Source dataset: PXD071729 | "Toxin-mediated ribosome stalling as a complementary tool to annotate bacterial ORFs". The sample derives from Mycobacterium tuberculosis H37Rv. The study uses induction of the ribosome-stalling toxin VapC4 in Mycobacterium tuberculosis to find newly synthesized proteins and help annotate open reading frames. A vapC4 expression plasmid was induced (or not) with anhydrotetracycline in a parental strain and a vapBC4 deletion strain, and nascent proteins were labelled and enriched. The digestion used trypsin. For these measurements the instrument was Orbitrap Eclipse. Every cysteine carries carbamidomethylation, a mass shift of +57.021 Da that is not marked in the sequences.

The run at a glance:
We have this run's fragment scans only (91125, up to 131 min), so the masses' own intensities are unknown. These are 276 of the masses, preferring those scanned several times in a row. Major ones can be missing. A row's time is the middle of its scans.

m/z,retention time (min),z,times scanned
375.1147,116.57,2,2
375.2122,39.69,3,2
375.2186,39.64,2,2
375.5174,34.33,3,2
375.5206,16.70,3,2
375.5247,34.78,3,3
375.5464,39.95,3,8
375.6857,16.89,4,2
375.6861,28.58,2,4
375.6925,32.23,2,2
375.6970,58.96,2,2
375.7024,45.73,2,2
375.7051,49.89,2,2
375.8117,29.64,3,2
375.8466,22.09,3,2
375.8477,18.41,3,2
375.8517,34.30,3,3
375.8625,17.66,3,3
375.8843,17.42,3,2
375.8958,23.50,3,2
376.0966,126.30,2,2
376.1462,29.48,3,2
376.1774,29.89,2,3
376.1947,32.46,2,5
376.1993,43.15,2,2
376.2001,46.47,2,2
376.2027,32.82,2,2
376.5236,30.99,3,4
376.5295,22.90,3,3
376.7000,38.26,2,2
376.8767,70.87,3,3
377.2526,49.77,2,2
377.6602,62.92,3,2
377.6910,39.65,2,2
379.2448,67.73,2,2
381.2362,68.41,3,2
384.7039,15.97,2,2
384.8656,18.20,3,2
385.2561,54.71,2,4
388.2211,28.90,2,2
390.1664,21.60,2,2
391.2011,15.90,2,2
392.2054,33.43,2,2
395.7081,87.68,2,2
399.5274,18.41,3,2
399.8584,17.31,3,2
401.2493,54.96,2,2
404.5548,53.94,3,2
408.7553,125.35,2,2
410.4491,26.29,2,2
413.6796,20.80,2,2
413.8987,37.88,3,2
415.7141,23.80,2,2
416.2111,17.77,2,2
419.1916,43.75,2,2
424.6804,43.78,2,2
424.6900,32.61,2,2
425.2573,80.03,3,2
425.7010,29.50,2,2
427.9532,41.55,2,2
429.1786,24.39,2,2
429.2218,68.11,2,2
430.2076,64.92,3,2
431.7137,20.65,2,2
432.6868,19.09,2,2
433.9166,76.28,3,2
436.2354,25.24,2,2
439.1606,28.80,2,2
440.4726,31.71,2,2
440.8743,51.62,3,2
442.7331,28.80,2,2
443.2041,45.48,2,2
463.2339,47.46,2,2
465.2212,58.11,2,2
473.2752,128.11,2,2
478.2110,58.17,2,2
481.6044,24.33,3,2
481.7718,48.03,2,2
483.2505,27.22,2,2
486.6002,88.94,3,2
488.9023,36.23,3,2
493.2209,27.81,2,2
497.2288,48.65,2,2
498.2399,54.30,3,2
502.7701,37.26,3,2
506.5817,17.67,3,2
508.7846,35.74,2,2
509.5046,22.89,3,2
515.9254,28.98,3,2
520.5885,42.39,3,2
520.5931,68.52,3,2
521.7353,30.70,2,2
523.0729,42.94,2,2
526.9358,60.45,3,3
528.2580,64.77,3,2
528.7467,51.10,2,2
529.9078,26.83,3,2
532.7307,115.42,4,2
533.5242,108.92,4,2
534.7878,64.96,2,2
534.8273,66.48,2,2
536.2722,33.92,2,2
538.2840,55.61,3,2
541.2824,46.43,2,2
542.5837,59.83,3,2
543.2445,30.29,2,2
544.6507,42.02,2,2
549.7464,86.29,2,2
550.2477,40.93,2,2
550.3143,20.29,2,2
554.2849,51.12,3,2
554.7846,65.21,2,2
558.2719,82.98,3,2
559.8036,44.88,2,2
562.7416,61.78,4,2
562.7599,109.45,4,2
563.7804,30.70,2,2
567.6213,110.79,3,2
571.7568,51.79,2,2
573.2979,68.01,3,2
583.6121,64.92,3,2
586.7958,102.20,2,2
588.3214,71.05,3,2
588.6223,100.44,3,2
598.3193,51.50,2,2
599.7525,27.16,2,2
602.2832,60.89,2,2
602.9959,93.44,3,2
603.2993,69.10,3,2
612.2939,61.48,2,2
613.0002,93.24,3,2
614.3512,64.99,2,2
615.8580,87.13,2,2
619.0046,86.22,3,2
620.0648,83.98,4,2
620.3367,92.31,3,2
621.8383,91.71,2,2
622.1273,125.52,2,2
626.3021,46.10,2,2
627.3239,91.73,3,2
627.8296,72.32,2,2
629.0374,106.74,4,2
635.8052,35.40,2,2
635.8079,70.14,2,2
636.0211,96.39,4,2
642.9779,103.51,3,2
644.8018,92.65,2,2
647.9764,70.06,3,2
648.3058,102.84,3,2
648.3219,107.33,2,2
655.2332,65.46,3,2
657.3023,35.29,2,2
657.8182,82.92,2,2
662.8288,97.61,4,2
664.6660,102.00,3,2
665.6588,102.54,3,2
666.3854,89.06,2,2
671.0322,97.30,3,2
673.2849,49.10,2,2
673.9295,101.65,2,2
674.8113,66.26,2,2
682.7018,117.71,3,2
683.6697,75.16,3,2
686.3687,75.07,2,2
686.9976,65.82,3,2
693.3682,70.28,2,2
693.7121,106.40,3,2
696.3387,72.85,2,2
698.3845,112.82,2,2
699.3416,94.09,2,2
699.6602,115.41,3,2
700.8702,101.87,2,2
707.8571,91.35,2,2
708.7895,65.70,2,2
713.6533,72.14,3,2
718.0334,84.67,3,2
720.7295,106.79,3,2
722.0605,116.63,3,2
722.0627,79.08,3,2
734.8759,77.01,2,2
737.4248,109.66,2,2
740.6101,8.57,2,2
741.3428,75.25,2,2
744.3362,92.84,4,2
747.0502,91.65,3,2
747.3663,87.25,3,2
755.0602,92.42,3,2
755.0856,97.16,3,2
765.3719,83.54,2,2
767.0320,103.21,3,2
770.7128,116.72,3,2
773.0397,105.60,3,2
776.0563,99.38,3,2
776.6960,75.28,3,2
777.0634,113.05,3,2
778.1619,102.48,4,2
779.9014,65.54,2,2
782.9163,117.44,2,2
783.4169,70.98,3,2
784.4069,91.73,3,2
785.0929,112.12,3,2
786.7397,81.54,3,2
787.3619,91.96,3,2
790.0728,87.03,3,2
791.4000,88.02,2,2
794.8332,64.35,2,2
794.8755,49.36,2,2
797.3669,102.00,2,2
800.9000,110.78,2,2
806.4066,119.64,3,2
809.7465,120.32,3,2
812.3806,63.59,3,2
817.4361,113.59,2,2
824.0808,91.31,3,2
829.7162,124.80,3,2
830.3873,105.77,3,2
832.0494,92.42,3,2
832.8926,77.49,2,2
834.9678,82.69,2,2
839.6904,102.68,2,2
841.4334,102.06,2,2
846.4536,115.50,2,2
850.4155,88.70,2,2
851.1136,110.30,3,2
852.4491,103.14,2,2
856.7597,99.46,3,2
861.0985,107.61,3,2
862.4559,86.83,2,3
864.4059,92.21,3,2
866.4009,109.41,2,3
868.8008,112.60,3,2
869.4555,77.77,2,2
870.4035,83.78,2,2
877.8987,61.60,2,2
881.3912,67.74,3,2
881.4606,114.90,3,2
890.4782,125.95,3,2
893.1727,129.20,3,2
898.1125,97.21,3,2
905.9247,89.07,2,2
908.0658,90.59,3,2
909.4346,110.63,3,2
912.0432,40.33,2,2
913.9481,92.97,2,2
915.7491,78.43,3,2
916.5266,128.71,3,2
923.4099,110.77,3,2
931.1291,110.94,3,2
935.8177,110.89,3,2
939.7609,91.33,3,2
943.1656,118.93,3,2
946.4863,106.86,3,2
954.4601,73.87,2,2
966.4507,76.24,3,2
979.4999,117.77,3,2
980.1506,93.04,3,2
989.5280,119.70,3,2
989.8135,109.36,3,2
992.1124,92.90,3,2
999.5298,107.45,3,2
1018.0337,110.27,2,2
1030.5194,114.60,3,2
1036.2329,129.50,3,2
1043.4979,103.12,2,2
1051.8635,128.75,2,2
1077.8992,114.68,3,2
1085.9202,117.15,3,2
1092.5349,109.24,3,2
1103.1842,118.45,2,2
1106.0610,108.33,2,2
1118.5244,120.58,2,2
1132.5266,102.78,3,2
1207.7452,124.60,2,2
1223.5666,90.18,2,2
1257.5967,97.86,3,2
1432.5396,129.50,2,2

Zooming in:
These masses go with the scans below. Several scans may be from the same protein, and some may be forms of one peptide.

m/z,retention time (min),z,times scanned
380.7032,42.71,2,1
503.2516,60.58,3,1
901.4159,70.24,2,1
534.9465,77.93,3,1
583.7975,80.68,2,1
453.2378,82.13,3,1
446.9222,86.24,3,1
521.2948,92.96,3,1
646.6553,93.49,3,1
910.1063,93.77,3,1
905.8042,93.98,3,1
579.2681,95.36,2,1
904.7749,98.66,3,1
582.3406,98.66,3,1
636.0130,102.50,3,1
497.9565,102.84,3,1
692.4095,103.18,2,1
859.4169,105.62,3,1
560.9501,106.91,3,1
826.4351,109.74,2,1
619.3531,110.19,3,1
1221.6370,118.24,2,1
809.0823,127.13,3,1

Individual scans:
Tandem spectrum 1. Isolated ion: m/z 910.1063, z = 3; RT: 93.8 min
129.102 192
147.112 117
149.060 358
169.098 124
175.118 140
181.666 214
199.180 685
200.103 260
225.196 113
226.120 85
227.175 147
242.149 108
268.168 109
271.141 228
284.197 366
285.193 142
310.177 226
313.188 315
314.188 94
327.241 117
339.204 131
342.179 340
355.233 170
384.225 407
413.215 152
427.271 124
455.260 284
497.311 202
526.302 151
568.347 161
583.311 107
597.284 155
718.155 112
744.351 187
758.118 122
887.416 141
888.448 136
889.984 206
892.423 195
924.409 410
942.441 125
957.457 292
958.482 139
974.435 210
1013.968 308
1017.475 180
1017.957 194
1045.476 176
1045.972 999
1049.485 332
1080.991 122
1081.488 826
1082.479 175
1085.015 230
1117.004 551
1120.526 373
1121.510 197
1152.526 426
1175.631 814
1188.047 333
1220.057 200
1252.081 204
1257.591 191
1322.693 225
Suggested sequence: LIGAAAAAGSVGQADAM[Oxidation]HYAAAFSEAYK
How sure: highly likely, 90%
Protein: NAD-specific glutamate dehydrogenase (gdh, O53203)
What each peak is:
129.102	y1-H2O
147.112	y1
199.180	a2
200.103	internal-GAA
227.175	b2
242.149	internal-IGA
271.141	internal-GAAA
284.197	b3
310.177	y2
313.188	internal-IGAA
327.241	a4
355.233	b4
497.311	b6
568.347	b7
597.284	y5
744.351	y6
957.457	y9
1045.476	y20++
1080.991	y21++
1120.526	y10
1257.591	y11

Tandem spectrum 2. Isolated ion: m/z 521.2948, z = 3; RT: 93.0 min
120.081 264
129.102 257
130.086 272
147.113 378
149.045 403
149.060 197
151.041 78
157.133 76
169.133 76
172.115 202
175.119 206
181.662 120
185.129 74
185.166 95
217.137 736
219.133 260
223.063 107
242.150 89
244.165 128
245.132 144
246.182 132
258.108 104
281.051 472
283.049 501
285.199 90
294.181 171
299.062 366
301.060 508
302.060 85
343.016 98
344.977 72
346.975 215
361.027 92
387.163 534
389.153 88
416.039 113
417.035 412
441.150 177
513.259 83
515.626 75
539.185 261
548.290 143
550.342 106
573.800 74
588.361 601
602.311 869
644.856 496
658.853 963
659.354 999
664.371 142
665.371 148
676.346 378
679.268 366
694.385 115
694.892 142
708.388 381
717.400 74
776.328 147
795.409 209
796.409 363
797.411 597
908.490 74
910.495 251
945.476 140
Suggested sequence: RDDFRTEILGLVK
How sure: highly likely, 90%
Protein: NAD-specific glutamate dehydrogenase (gdh, O53203)
What each peak is:
120.081	Imm-F
129.102	y1-H2O
130.086	y1-NH3
147.113	y1
246.182	y2
387.163	b3
573.800	b9++
588.361	y10++
602.311	b10++
658.853	b11++
659.354	b11++ isotope
694.385	y12-H2O++
694.892	y12-H2O++ isotope
708.388	b12++

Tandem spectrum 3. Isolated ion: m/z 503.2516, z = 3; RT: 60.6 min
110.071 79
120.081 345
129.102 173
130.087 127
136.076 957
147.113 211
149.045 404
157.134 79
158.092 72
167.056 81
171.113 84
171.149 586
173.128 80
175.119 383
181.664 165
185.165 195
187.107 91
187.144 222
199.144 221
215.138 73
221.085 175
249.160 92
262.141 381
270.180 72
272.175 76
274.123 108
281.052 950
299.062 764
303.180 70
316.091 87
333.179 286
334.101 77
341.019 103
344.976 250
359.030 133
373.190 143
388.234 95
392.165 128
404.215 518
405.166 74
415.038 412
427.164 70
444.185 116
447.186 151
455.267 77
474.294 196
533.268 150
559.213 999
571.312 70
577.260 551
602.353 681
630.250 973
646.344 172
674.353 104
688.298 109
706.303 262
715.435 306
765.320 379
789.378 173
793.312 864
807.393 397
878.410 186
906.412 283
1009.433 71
Suggested sequence: RDGDDAYLVVAADK
How sure: almost certain, 99%
Protein: NAD-specific glutamate dehydrogenase (gdh, O53203)
What each peak is:
129.102	y1-H2O
130.087	y1-NH3
136.076	Imm-Y
147.113	y1
262.141	y2
270.180	internal-VVA
333.179	y3
404.215	y4
444.185	b4
559.213	b5
602.353	y6
630.250	b6
715.435	y7
765.320	a7
793.312	b7

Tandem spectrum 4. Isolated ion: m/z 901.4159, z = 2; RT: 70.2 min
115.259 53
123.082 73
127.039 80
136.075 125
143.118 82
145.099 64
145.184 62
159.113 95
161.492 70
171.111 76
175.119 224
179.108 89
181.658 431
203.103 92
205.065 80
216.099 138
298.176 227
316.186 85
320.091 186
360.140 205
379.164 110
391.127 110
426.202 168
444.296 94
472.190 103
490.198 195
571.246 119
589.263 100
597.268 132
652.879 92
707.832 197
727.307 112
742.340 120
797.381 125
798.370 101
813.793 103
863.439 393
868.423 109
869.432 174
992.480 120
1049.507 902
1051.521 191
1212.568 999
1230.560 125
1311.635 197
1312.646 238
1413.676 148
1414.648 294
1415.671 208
Suggested sequence: VADGM[Oxidation]VYGEGSSGMGVLR as its M+1 isotope
How sure: highly likely, 90%
Protein: NAD-specific glutamate dehydrogenase (gdh, O53203)
What each peak is:
136.075	Imm-Y
143.118	a2
171.111	b2
175.119	y1
205.065	internal-GM[Oxidation]
320.091	internal-DGM[Oxidation]
391.127	internal-ADGM[Oxidation]
444.296	y4
472.190	b5-H2O
490.198	b5
571.246	b6-H2O
589.263	b6
863.439	y9
992.480	y10
1049.507	y11
1212.568	y12
1311.635	y13
1312.646	y13 isotope

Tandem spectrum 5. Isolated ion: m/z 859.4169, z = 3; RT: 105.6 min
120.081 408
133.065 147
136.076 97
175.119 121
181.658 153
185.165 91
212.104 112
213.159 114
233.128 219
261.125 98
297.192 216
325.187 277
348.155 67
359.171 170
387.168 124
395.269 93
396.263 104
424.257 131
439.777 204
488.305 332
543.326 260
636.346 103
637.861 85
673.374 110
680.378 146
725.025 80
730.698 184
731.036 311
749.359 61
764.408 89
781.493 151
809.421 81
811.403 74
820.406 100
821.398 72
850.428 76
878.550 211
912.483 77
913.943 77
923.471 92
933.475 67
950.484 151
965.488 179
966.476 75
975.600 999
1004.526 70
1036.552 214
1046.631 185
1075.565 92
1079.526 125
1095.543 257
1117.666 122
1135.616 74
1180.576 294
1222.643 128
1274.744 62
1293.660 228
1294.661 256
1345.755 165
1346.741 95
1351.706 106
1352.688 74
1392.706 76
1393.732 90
Suggested sequence: [Gln->pyro-Glu]-QAGFPYSQSYIESVLNEHPATVR
How sure: almost certain, 99%
Protein: NAD-specific glutamate dehydrogenase (gdh, O53203)
What each peak is:
120.081	Imm-F
136.076	Imm-Y
175.119	y1
212.104	a3
348.155	internal-PYS
359.171	a4
387.168	b4
543.326	y5
680.378	y6
809.421	y7
923.471	y8
965.488	y17++
1036.552	y9
1095.543	y19++
1135.616	y10
1222.643	y11
1351.706	y12
Further peaks fit a co-eluting peptide: IVISIPQHGSIEAIAAPPPLPLVSR/3 at m/z 859.17, with b2 213.159, y7 781.493, y8 878.550, y9 975.600, y10 1046.631, y11 1117.666, b13 1345.755

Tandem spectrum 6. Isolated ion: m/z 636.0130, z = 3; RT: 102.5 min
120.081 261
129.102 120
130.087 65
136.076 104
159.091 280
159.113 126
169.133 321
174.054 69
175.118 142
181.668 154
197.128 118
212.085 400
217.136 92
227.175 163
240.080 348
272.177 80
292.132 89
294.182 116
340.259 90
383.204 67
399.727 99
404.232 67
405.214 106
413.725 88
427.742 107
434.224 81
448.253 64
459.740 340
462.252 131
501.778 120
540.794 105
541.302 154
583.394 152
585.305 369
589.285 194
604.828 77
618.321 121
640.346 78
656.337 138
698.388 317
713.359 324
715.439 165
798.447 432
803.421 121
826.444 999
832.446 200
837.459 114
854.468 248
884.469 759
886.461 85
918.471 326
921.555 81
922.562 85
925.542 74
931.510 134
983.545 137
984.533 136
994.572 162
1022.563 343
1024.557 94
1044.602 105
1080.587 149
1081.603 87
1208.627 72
Suggested sequence: SVTRPDGLPVWIYQFK
How sure: almost certain, 99%
Protein: NAD-specific glutamate dehydrogenase (gdh, O53203)
What each peak is:
120.081	Imm-F
129.102	y1-H2O
130.087	y1-NH3
136.076	Imm-Y
159.091	Imm-W
159.113	a2
169.133	internal-PV-CO
197.128	internal-PV
292.132	internal-YQ
294.182	y2
404.232	y3-H2O
405.214	y3-NH3
413.725	b8++
434.224	y6-NH3++
462.252	b9++
540.794	y8++
585.305	y4
604.828	b11++
656.337	b6
698.388	y5
713.359	b7
798.447	a8
826.444	b8
884.469	y6
983.545	y7
994.572	a10
1022.563	b10
1080.587	y8

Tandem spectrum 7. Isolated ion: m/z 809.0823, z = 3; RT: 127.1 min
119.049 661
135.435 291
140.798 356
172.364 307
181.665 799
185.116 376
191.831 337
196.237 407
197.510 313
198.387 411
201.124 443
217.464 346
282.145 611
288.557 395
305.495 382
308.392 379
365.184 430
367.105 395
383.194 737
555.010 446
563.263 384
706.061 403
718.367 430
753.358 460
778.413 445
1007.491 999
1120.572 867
Suggested sequence: [Gln->pyro-Glu]-QAVTPADAIGDIAVITELTDDSVK
How sure: about even, 60%
Could also be: something unlisted [about even, 40%]
Protein: NAD-specific glutamate dehydrogenase (gdh, O53203), if the peptide is right
What each peak is:
282.145	b3
365.184	b4-H2O
383.194	b4
563.263	y5
1007.491	y9
1120.572	y10

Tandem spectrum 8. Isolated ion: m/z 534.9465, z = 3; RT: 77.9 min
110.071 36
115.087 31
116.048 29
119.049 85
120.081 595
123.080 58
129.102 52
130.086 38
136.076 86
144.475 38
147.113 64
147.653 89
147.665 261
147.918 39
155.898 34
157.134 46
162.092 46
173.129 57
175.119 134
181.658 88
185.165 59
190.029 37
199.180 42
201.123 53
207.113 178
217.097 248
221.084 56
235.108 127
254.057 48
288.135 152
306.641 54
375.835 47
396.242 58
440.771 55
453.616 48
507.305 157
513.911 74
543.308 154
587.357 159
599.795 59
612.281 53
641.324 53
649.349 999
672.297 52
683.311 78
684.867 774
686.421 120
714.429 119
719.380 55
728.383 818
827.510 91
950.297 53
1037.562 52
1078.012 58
Suggested sequence: FSAPDRQDVGELLR
How sure: almost certain, 99%
Protein: NAD-specific glutamate dehydrogenase (gdh, O53203)
What each peak is:
120.081	Imm-F
175.119	y1
207.113	a2
217.097	b2-H2O
235.108	b2
288.135	b3-H2O
543.308	y9++
587.357	y5
649.349	y11++
684.867	y12++
686.421	y6
719.380	y13-H2O++
728.383	y13++

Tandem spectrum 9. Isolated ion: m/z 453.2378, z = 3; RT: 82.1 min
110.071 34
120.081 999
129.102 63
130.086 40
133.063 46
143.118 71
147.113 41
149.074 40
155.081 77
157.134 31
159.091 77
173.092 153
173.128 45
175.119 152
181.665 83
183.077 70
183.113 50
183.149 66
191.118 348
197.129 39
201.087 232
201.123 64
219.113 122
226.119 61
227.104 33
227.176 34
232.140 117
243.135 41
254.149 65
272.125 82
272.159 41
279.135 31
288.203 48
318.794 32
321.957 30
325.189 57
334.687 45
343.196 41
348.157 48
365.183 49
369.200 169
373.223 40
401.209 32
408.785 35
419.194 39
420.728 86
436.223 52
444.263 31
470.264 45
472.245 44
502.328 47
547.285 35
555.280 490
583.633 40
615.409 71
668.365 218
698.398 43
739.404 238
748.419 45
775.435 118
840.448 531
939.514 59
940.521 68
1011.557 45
Suggested sequence: FAEAVTAIWHGR
How sure: almost certain, 99%
Protein: NAD-specific glutamate dehydrogenase (gdh, O53203)
What each peak is:
110.071	Imm-H
120.081	Imm-F
155.081	internal-TA-H2O
159.091	Imm-W
173.092	internal-TA
173.128	internal-VT-CO
175.119	y1
183.077	internal-AE-H2O
183.113	internal-VT-H2O
191.118	a2
201.087	internal-AE
201.123	internal-VT
219.113	b2
232.140	y2
254.149	internal-AVT-H2O
272.125	internal-AEA
272.159	internal-AVT
334.687	y5++
343.196	internal-AVTA
348.157	b3
369.200	y3
419.194	b4
420.728	y7++
470.264	y8++
555.280	y4
668.365	y5
739.404	y6
840.448	y7
939.514	y8
940.521	y8 isotope

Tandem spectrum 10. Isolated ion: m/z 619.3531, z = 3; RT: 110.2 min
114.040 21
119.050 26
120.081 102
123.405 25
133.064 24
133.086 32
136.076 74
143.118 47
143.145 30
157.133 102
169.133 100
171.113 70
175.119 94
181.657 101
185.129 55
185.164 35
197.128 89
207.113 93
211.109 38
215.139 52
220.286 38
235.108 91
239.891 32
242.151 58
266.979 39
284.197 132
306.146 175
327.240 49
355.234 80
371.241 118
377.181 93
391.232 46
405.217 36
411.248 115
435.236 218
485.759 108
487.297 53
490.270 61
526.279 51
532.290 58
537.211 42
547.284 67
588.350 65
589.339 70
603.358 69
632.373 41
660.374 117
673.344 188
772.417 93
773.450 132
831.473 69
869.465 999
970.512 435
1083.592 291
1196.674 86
Suggested sequence: LGIAYAAILTPVFDVHR
How sure: almost certain, 99%
Protein: NAD-specific glutamate dehydrogenase (gdh, O53203)
What each peak is:
120.081	Imm-F
136.076	Imm-Y
143.118	a2
157.133	internal-IA-CO
169.133	internal-PV-CO
171.113	b2
175.119	y1
185.129	internal-IA
197.128	internal-PV
207.113	internal-AY-CO
215.139	internal-LT
235.108	internal-AY
242.151	internal-GIA
284.197	b3
306.146	internal-AYA
327.240	a4
355.234	b4
377.181	internal-AYAA
405.217	internal-GIAY
411.248	y3
435.236	y7++
485.759	y8++
526.279	y4
589.339	b6
632.373	a7
660.374	b7
673.344	y5
772.417	y6
773.450	b8
869.465	y7
970.512	y8
1083.592	y9
1196.674	y10

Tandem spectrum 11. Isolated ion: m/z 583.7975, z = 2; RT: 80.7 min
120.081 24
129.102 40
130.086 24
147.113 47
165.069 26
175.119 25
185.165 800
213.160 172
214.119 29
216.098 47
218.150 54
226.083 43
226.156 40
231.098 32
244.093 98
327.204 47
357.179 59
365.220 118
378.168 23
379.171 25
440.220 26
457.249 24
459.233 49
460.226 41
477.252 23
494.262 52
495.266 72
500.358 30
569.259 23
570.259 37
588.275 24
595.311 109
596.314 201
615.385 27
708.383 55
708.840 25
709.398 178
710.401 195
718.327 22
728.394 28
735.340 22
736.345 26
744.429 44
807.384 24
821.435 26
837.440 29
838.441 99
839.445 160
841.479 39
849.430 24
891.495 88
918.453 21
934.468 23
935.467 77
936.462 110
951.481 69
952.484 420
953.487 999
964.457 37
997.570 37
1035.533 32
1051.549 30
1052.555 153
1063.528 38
Suggested sequence: M[Oxidation]QFEDILVR
How sure: highly likely, 90%
Protein: NAD-specific glutamate dehydrogenase (gdh, O53203)
What each peak is:
120.081	Imm-F
175.119	y1
500.358	y4
615.385	y5
744.429	y6
891.495	y7

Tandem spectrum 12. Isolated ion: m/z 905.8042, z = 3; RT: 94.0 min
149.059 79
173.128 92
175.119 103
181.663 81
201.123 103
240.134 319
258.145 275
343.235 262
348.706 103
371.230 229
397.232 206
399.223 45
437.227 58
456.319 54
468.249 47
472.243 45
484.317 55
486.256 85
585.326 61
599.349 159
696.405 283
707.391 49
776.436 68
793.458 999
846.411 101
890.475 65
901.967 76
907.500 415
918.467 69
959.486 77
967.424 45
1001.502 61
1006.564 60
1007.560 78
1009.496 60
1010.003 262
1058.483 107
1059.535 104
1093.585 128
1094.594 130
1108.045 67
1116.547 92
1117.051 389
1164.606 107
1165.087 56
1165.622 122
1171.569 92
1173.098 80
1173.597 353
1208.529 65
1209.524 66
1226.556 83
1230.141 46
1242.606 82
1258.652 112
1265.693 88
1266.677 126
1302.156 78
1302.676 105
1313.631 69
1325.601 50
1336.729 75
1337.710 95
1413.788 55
Suggested sequence: ISGLLDVTDNVDHATASVNPPPEVVR
How sure: almost certain, 99%
Protein: NAD-specific glutamate dehydrogenase (gdh, O53203)
What each peak is:
173.128	a2
175.119	y1
201.123	b2
240.134	b3-H2O
258.145	b3
343.235	a4
348.706	y6++
371.230	b4
397.232	y7++
399.223	internal-GLLD
456.319	a5
484.317	b5
599.349	b6
696.405	y6
776.436	y7-NH3
793.458	y7
846.411	b17-H2O++
890.475	y8-NH3
907.500	y8
1001.502	b20-H2O++
1006.564	y9
1009.496	y19++
1093.585	y10
1094.594	y10 isotope
1108.045	y21-NH3++
1116.547	y21++
1173.098	y22++
1242.606	b12
1265.693	y12
1336.729	y13

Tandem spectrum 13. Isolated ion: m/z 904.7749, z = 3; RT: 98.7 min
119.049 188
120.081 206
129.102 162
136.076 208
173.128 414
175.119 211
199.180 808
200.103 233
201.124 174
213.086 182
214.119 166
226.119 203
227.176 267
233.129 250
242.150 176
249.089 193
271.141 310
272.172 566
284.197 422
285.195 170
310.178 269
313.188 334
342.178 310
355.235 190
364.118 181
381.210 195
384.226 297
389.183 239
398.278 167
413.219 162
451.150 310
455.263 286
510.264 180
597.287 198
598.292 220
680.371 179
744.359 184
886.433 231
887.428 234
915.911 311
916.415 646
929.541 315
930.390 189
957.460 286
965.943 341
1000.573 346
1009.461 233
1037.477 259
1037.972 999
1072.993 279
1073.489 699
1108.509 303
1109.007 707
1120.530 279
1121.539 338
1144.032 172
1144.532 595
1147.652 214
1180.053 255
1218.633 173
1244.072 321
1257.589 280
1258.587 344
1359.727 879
Against scan 1, this peptide measures about 15.99 Da lighter. Shared peaks include that scan's b3, b4, y2, y5, y6, y9, y10 and y11. Shifted by that mass, divided by the ion's charge: scan 1's y20++ to 1037.477, y21++ to 1072.993.
Suggested sequence: LIGAAAAAGSVGQADAMHYAAAFSEAYK
How sure: almost certain, 99%
Protein: NAD-specific glutamate dehydrogenase (gdh, O53203)
What each peak is:
120.081	Imm-F
129.102	y1-H2O
136.076	Imm-Y
199.180	a2
200.103	internal-GAA
214.119	internal-AAA
227.176	b2
242.150	internal-IGA
271.141	internal-GAAA
284.197	b3
310.178	y2
313.188	internal-IGAA
355.235	b4
381.210	y3
510.264	y4
597.287	y5
744.359	y6
886.433	y8
915.911	y17++
916.415	y17++ isotope
957.460	y9
1037.477	y20++
1072.993	y21++
1073.489	y21++ isotope
1108.509	y22++
1109.007	y22++ isotope
1120.530	y10
1121.539	y10 isotope
1144.032	y23++
1257.589	y11
1258.587	y11 isotope
Further peaks fit a co-eluting peptide: TM[Oxidation]DSPDFAQTIEVAIR/2 at m/z 905.44, with y1 175.119, b2 249.089, b3 364.118, b4 451.150, y8 929.541, y10 1147.652, y12 1359.727

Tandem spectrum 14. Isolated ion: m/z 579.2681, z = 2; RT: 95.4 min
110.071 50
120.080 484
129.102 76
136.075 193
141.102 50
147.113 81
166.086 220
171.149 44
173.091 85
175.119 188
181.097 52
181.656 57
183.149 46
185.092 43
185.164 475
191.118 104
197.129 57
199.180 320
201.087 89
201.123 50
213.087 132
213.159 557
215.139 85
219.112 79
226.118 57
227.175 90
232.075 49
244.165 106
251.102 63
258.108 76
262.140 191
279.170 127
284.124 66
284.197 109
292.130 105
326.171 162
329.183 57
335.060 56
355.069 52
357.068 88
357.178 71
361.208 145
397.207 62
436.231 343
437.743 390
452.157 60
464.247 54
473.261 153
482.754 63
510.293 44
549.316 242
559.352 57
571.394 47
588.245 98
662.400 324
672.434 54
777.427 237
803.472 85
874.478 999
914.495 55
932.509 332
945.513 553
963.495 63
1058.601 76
Suggested sequence: AEGVACYQLF
How sure: highly likely, 85%
Could also be: something unlisted [less likely, 15%]
Protein: NAD-specific glutamate dehydrogenase (gdh, O53203)
What each peak is:
120.080	Imm-F
136.075	Imm-Y
166.086	y1
173.091	a2
201.087	b2
258.108	b3
279.170	y2
329.183	a4
357.178	b4
588.245	b6

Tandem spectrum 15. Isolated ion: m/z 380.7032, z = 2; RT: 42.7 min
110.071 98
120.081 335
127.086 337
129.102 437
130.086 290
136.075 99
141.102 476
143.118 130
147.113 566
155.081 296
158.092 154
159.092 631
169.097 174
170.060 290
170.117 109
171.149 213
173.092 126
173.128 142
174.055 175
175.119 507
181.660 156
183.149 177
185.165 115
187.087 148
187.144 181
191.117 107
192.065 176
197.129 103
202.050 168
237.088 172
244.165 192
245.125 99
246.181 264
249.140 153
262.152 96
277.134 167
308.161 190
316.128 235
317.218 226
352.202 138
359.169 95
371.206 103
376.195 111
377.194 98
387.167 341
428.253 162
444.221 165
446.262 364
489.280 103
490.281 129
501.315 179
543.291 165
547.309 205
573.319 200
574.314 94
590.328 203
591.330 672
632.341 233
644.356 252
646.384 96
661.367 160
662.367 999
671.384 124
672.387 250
Suggested sequence: GAWEAVK
How sure: almost certain, 99%
Protein: NAD-specific glutamate dehydrogenase (gdh, O53203)
What each peak is:
129.102	y1-H2O
130.086	y1-NH3
147.113	y1
159.092	Imm-W
246.181	y2
308.161	y5-NH3++
317.218	y3
387.167	internal-AWE
428.253	y4-H2O
446.262	y4
632.341	y5

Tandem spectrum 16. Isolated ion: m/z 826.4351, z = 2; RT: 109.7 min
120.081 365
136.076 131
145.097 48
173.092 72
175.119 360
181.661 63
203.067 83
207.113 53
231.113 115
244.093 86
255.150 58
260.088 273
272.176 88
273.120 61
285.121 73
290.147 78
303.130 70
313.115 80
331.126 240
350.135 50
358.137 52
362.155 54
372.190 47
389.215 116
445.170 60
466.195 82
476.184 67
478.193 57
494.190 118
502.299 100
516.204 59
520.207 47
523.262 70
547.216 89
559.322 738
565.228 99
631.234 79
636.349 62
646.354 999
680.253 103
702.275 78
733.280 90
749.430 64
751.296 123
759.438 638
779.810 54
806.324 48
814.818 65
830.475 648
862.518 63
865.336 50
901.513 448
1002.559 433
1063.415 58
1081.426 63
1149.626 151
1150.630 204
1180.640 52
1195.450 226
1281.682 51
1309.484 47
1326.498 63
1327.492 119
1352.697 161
Suggested sequence: WLGDGNFLLLGYQR
How sure: highly likely, 90%
Protein: NAD-specific glutamate dehydrogenase (gdh, O53203)
What each peak is:
120.081	Imm-F
136.076	Imm-Y
175.119	y1
272.176	a2
523.262	y4
636.349	y5
749.430	y6
862.518	y7
1180.640	y10
1352.697	y12
Further peaks fit a co-eluting peptide: SDGAYADASNQDMFTAALSGLVDR/3 at m/z 825.71, with b2 203.067, b3 260.088, y2 290.147, b4 331.126, y3 389.215, b5 494.190, y4 502.299, y5 559.322, b6 565.228, y6 646.354, b7 680.253, y7 759.438, y8 830.475, y9 901.513, y10 1002.559, y11 1149.626, b12 1195.450, b13 1326.498

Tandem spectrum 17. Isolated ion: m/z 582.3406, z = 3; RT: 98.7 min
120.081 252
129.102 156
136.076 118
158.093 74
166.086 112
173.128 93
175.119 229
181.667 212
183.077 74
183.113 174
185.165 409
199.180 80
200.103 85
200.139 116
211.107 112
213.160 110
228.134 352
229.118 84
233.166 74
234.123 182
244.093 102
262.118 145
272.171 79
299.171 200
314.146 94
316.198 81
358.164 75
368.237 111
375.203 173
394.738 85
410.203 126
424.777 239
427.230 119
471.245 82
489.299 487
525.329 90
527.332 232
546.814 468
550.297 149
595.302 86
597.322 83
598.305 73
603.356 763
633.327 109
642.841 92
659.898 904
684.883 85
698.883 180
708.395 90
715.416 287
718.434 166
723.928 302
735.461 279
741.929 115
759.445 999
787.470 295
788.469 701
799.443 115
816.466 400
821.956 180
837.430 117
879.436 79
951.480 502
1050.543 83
Suggested sequence: LNAQLIDELPLPRPR
How sure: almost certain, 99%
Protein: NAD-specific glutamate dehydrogenase (gdh, O53203)
What each peak is:
158.093	y1-NH3
175.119	y1
200.103	internal-AQ
200.139	a2
211.107	b2-NH3
228.134	b2
229.118	internal-ID
272.171	y2
299.171	b3
314.146	internal-NAQ
358.164	internal-IDE
368.237	y6++
410.203	b4-NH3
424.777	y7++
427.230	b4
471.245	internal-LIDE
489.299	y8++
525.329	y4
546.814	y9++
603.356	y10++
659.898	y11++
715.416	y12-NH3++
718.434	y6-NH3
723.928	y12++
735.461	y6
759.445	y13++
816.466	y14++

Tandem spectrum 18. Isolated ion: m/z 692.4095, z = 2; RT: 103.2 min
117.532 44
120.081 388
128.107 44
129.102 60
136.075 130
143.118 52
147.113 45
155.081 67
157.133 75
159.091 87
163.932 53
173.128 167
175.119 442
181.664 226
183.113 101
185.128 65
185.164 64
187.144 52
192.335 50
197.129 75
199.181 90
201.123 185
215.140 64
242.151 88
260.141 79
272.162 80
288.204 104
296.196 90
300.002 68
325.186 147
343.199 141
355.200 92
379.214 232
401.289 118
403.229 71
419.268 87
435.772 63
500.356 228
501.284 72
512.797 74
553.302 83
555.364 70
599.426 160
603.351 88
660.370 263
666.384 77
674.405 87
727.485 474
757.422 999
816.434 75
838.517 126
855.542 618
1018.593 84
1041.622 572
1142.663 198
Suggested sequence: AGLTWQQVVLLR
How sure: almost certain, 99%
Protein: NAD-specific glutamate dehydrogenase (gdh, O53203)
What each peak is:
159.091	Imm-W
175.119	y1
187.144	internal-LT-CO
197.129	internal-LT-H2O
215.140	internal-LT
242.151	b3
272.162	internal-GLT
288.204	y2
325.186	b4-H2O
343.199	b4
401.289	y3
500.356	y4
512.797	y8-NH3++
599.426	y5
727.485	y6
838.517	y7-NH3
855.542	y7
1041.622	y8
1142.663	y9

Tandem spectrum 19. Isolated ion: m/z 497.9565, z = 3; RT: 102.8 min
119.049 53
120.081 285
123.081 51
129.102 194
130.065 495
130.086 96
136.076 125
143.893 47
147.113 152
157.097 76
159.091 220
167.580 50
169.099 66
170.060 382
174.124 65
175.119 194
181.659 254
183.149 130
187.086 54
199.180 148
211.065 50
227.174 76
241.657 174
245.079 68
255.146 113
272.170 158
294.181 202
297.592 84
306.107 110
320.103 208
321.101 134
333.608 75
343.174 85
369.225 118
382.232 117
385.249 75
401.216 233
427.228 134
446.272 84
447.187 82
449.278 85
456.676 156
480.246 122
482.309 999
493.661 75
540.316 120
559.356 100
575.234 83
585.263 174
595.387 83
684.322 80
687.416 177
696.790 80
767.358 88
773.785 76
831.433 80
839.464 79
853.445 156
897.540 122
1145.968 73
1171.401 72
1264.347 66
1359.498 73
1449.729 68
Compared with scan 17, this peptide measures about 253.15 Da lighter. Recurring here: that scan's b4, y1 and y2. Shifted by that mass, divided by the ion's charge: that scan's y6 to 482.309 (y4 here), y6++ to 241.657 (y4++ here).
Suggested sequence: LNAQLIDELPLPR
How sure: almost certain, 99%
Protein: NAD-specific glutamate dehydrogenase (gdh, O53203)
What each peak is:
175.119	y1
241.657	y4++
255.146	y2-NH3
272.170	y2
385.249	y3
427.228	b4
482.309	y4
540.316	b5
595.387	y5
839.464	y7

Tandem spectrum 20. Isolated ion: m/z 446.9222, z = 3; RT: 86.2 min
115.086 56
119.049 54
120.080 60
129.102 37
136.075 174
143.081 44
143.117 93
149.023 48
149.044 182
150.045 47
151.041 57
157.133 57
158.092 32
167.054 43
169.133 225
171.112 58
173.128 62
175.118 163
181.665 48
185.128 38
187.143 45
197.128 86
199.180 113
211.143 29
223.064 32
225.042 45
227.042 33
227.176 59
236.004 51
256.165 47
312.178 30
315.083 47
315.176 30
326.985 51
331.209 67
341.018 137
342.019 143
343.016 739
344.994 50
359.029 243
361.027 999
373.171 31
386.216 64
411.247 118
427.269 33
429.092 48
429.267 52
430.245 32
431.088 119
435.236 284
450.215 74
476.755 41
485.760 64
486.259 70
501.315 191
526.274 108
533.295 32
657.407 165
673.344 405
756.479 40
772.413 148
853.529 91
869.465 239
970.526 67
Relative to scan 10, this peptide measures about 517.29 Da lighter. The peaks in common include that scan's y1, y3, y4, y5, y6, y7, y7++ and y8++. Shifted by that mass: scan 10's b7 to 143.081 (b2 here).
Suggested sequence: AAILTPVFDVHR
How sure: almost certain, 99%
Protein: NAD-specific glutamate dehydrogenase (gdh, O53203)
What each peak is:
115.086	a2
120.080	Imm-F
143.081	b2
158.092	y1-NH3
175.118	y1
256.165	b3
312.178	y2
411.247	y3
435.236	y7++
476.755	y8-H2O++
485.760	y8++
486.259	y8++ isotope
526.274	y4
533.295	y9-H2O++
673.344	y5
772.413	y6
869.465	y7

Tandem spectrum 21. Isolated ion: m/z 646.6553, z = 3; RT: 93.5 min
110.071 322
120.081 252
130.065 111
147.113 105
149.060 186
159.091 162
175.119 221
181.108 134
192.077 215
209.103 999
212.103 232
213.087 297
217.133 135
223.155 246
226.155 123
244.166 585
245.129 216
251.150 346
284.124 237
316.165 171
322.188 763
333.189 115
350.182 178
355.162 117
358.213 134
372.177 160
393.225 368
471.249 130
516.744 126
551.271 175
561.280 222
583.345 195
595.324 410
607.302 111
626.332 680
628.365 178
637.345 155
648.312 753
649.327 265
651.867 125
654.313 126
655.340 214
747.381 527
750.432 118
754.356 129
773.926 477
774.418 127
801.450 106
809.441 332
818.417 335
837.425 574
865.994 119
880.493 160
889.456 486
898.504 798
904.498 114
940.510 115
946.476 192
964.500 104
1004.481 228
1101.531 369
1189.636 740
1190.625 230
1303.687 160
Suggested sequence: HIFLDPNPDAAVSWAER
How sure: almost certain, 99%
Protein: NAD-specific glutamate dehydrogenase (gdh, O53203)
What each peak is:
110.071	Imm-H
120.081	Imm-F
159.091	Imm-W
175.119	y1
223.155	a2
251.150	b2
284.124	internal-PDA
355.162	internal-PDAA
516.744	b9-NH3++
551.271	y10++
561.280	y4
626.332	b5
648.312	y5
747.381	y6
818.417	y7
837.425	b7
889.456	y8
1004.481	y9
1101.531	y10

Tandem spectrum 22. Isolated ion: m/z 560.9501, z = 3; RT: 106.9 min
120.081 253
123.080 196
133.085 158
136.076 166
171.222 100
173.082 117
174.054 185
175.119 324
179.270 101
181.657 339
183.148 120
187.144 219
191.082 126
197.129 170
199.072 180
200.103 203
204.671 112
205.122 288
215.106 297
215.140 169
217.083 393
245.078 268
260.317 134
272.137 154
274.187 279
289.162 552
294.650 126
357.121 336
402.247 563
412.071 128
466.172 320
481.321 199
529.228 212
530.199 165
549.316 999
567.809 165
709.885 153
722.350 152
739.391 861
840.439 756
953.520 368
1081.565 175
Suggested sequence: DEQGVAQLTW[Trp->Kynurenin]FLGGR
How sure: highly likely, 90%
Protein: NAD-specific glutamate dehydrogenase (gdh, O53203)
What each peak is:
120.081	Imm-F
175.119	y1
187.144	internal-LT-CO
197.129	internal-LT-H2O
200.103	internal-AQ
215.140	internal-LT
217.083	a2
245.078	b2
272.137	y3-NH3
289.162	y3
402.247	y4
529.228	b5
549.316	y5
567.809	y10-H2O++
709.885	y13-H2O++
739.391	y6
840.439	y7
953.520	y8

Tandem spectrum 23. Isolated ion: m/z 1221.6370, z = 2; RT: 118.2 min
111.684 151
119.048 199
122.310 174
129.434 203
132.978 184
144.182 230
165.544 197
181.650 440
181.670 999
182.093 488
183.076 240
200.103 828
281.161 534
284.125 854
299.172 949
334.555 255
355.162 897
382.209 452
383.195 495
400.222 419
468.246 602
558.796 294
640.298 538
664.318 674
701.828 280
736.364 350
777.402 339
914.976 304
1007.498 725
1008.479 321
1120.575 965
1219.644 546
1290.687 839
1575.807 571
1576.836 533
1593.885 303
Suggested sequence: QAVTPADAIGDIAVITELTDDSVK
How sure: highly likely, 90%
Protein: NAD-specific glutamate dehydrogenase (gdh, O53203)
What each peak is:
182.093	b2-H2O
183.076	b2-NH3
200.103	b2
281.161	b3-H2O
284.125	internal-PAD
299.172	b3
355.162	internal-PADA
382.209	b4-H2O
383.195	b4-NH3
400.222	b4
468.246	internal-PADAI
664.318	y6
736.364	b8-H2O
777.402	y7
1007.498	y9
1120.575	y10
1219.644	y11
1290.687	y12
1575.807	y15

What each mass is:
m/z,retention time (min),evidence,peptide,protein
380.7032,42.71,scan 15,GAWEAVK,gdh
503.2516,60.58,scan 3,RDGDDAYLVVAADK,gdh
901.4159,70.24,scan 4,VADGM[Oxidation]VYGEGSSGMGVLR as its M+1 isotope,gdh
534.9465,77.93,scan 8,FSAPDRQDVGELLR,gdh
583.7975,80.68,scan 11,M[Oxidation]QFEDILVR,gdh
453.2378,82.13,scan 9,FAEAVTAIWHGR,gdh
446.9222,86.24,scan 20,AAILTPVFDVHR,gdh
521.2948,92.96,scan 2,RDDFRTEILGLVK,gdh
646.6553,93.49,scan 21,HIFLDPNPDAAVSWAER,gdh
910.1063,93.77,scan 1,LIGAAAAAGSVGQADAM[Oxidation]HYAAAFSEAYK,gdh
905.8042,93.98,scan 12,ISGLLDVTDNVDHATASVNPPPEVVR,gdh
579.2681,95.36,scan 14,AEGVACYQLF,gdh
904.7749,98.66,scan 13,LIGAAAAAGSVGQADAMHYAAAFSEAYK,gdh
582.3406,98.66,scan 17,LNAQLIDELPLPRPR,gdh
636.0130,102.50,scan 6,SVTRPDGLPVWIYQFK,gdh
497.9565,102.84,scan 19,LNAQLIDELPLPR,gdh
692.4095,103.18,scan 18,AGLTWQQVVLLR,gdh
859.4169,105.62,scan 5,[Gln->pyro-Glu]-QAGFPYSQSYIESVLNEHPATVR,gdh
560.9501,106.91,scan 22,DEQGVAQLTW[Trp->Kynurenin]FLGGR,gdh
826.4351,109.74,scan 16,WLGDGNFLLLGYQR,gdh
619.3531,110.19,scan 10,LGIAYAAILTPVFDVHR,gdh
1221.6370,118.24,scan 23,QAVTPADAIGDIAVITELTDDSVK,gdh
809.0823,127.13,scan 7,[Gln->pyro-Glu]-QAVTPADAIGDIAVITELTDDSVK (uncertain),"gdh, if the peptide is right"

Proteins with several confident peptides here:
- Scans 1, 2, 3, 4, 5, 6, 8, 9, 10, 11, 12, 13, 14, 15, 16, 17, 18, 19, 20, 21, 22 and 23: 21 peptides of NAD-specific glutamate dehydrogenase (gdh, O53203). These scans cover residues 117-133, 214-241, 244-261, 419-427, 494-545, 552-566, 591-606, 629-640, 653-664, 672-694, 773-787, 818-830, 869-918, 961-967 and 1015-1031 of its 1624 residues. Scan 7 may belong here too.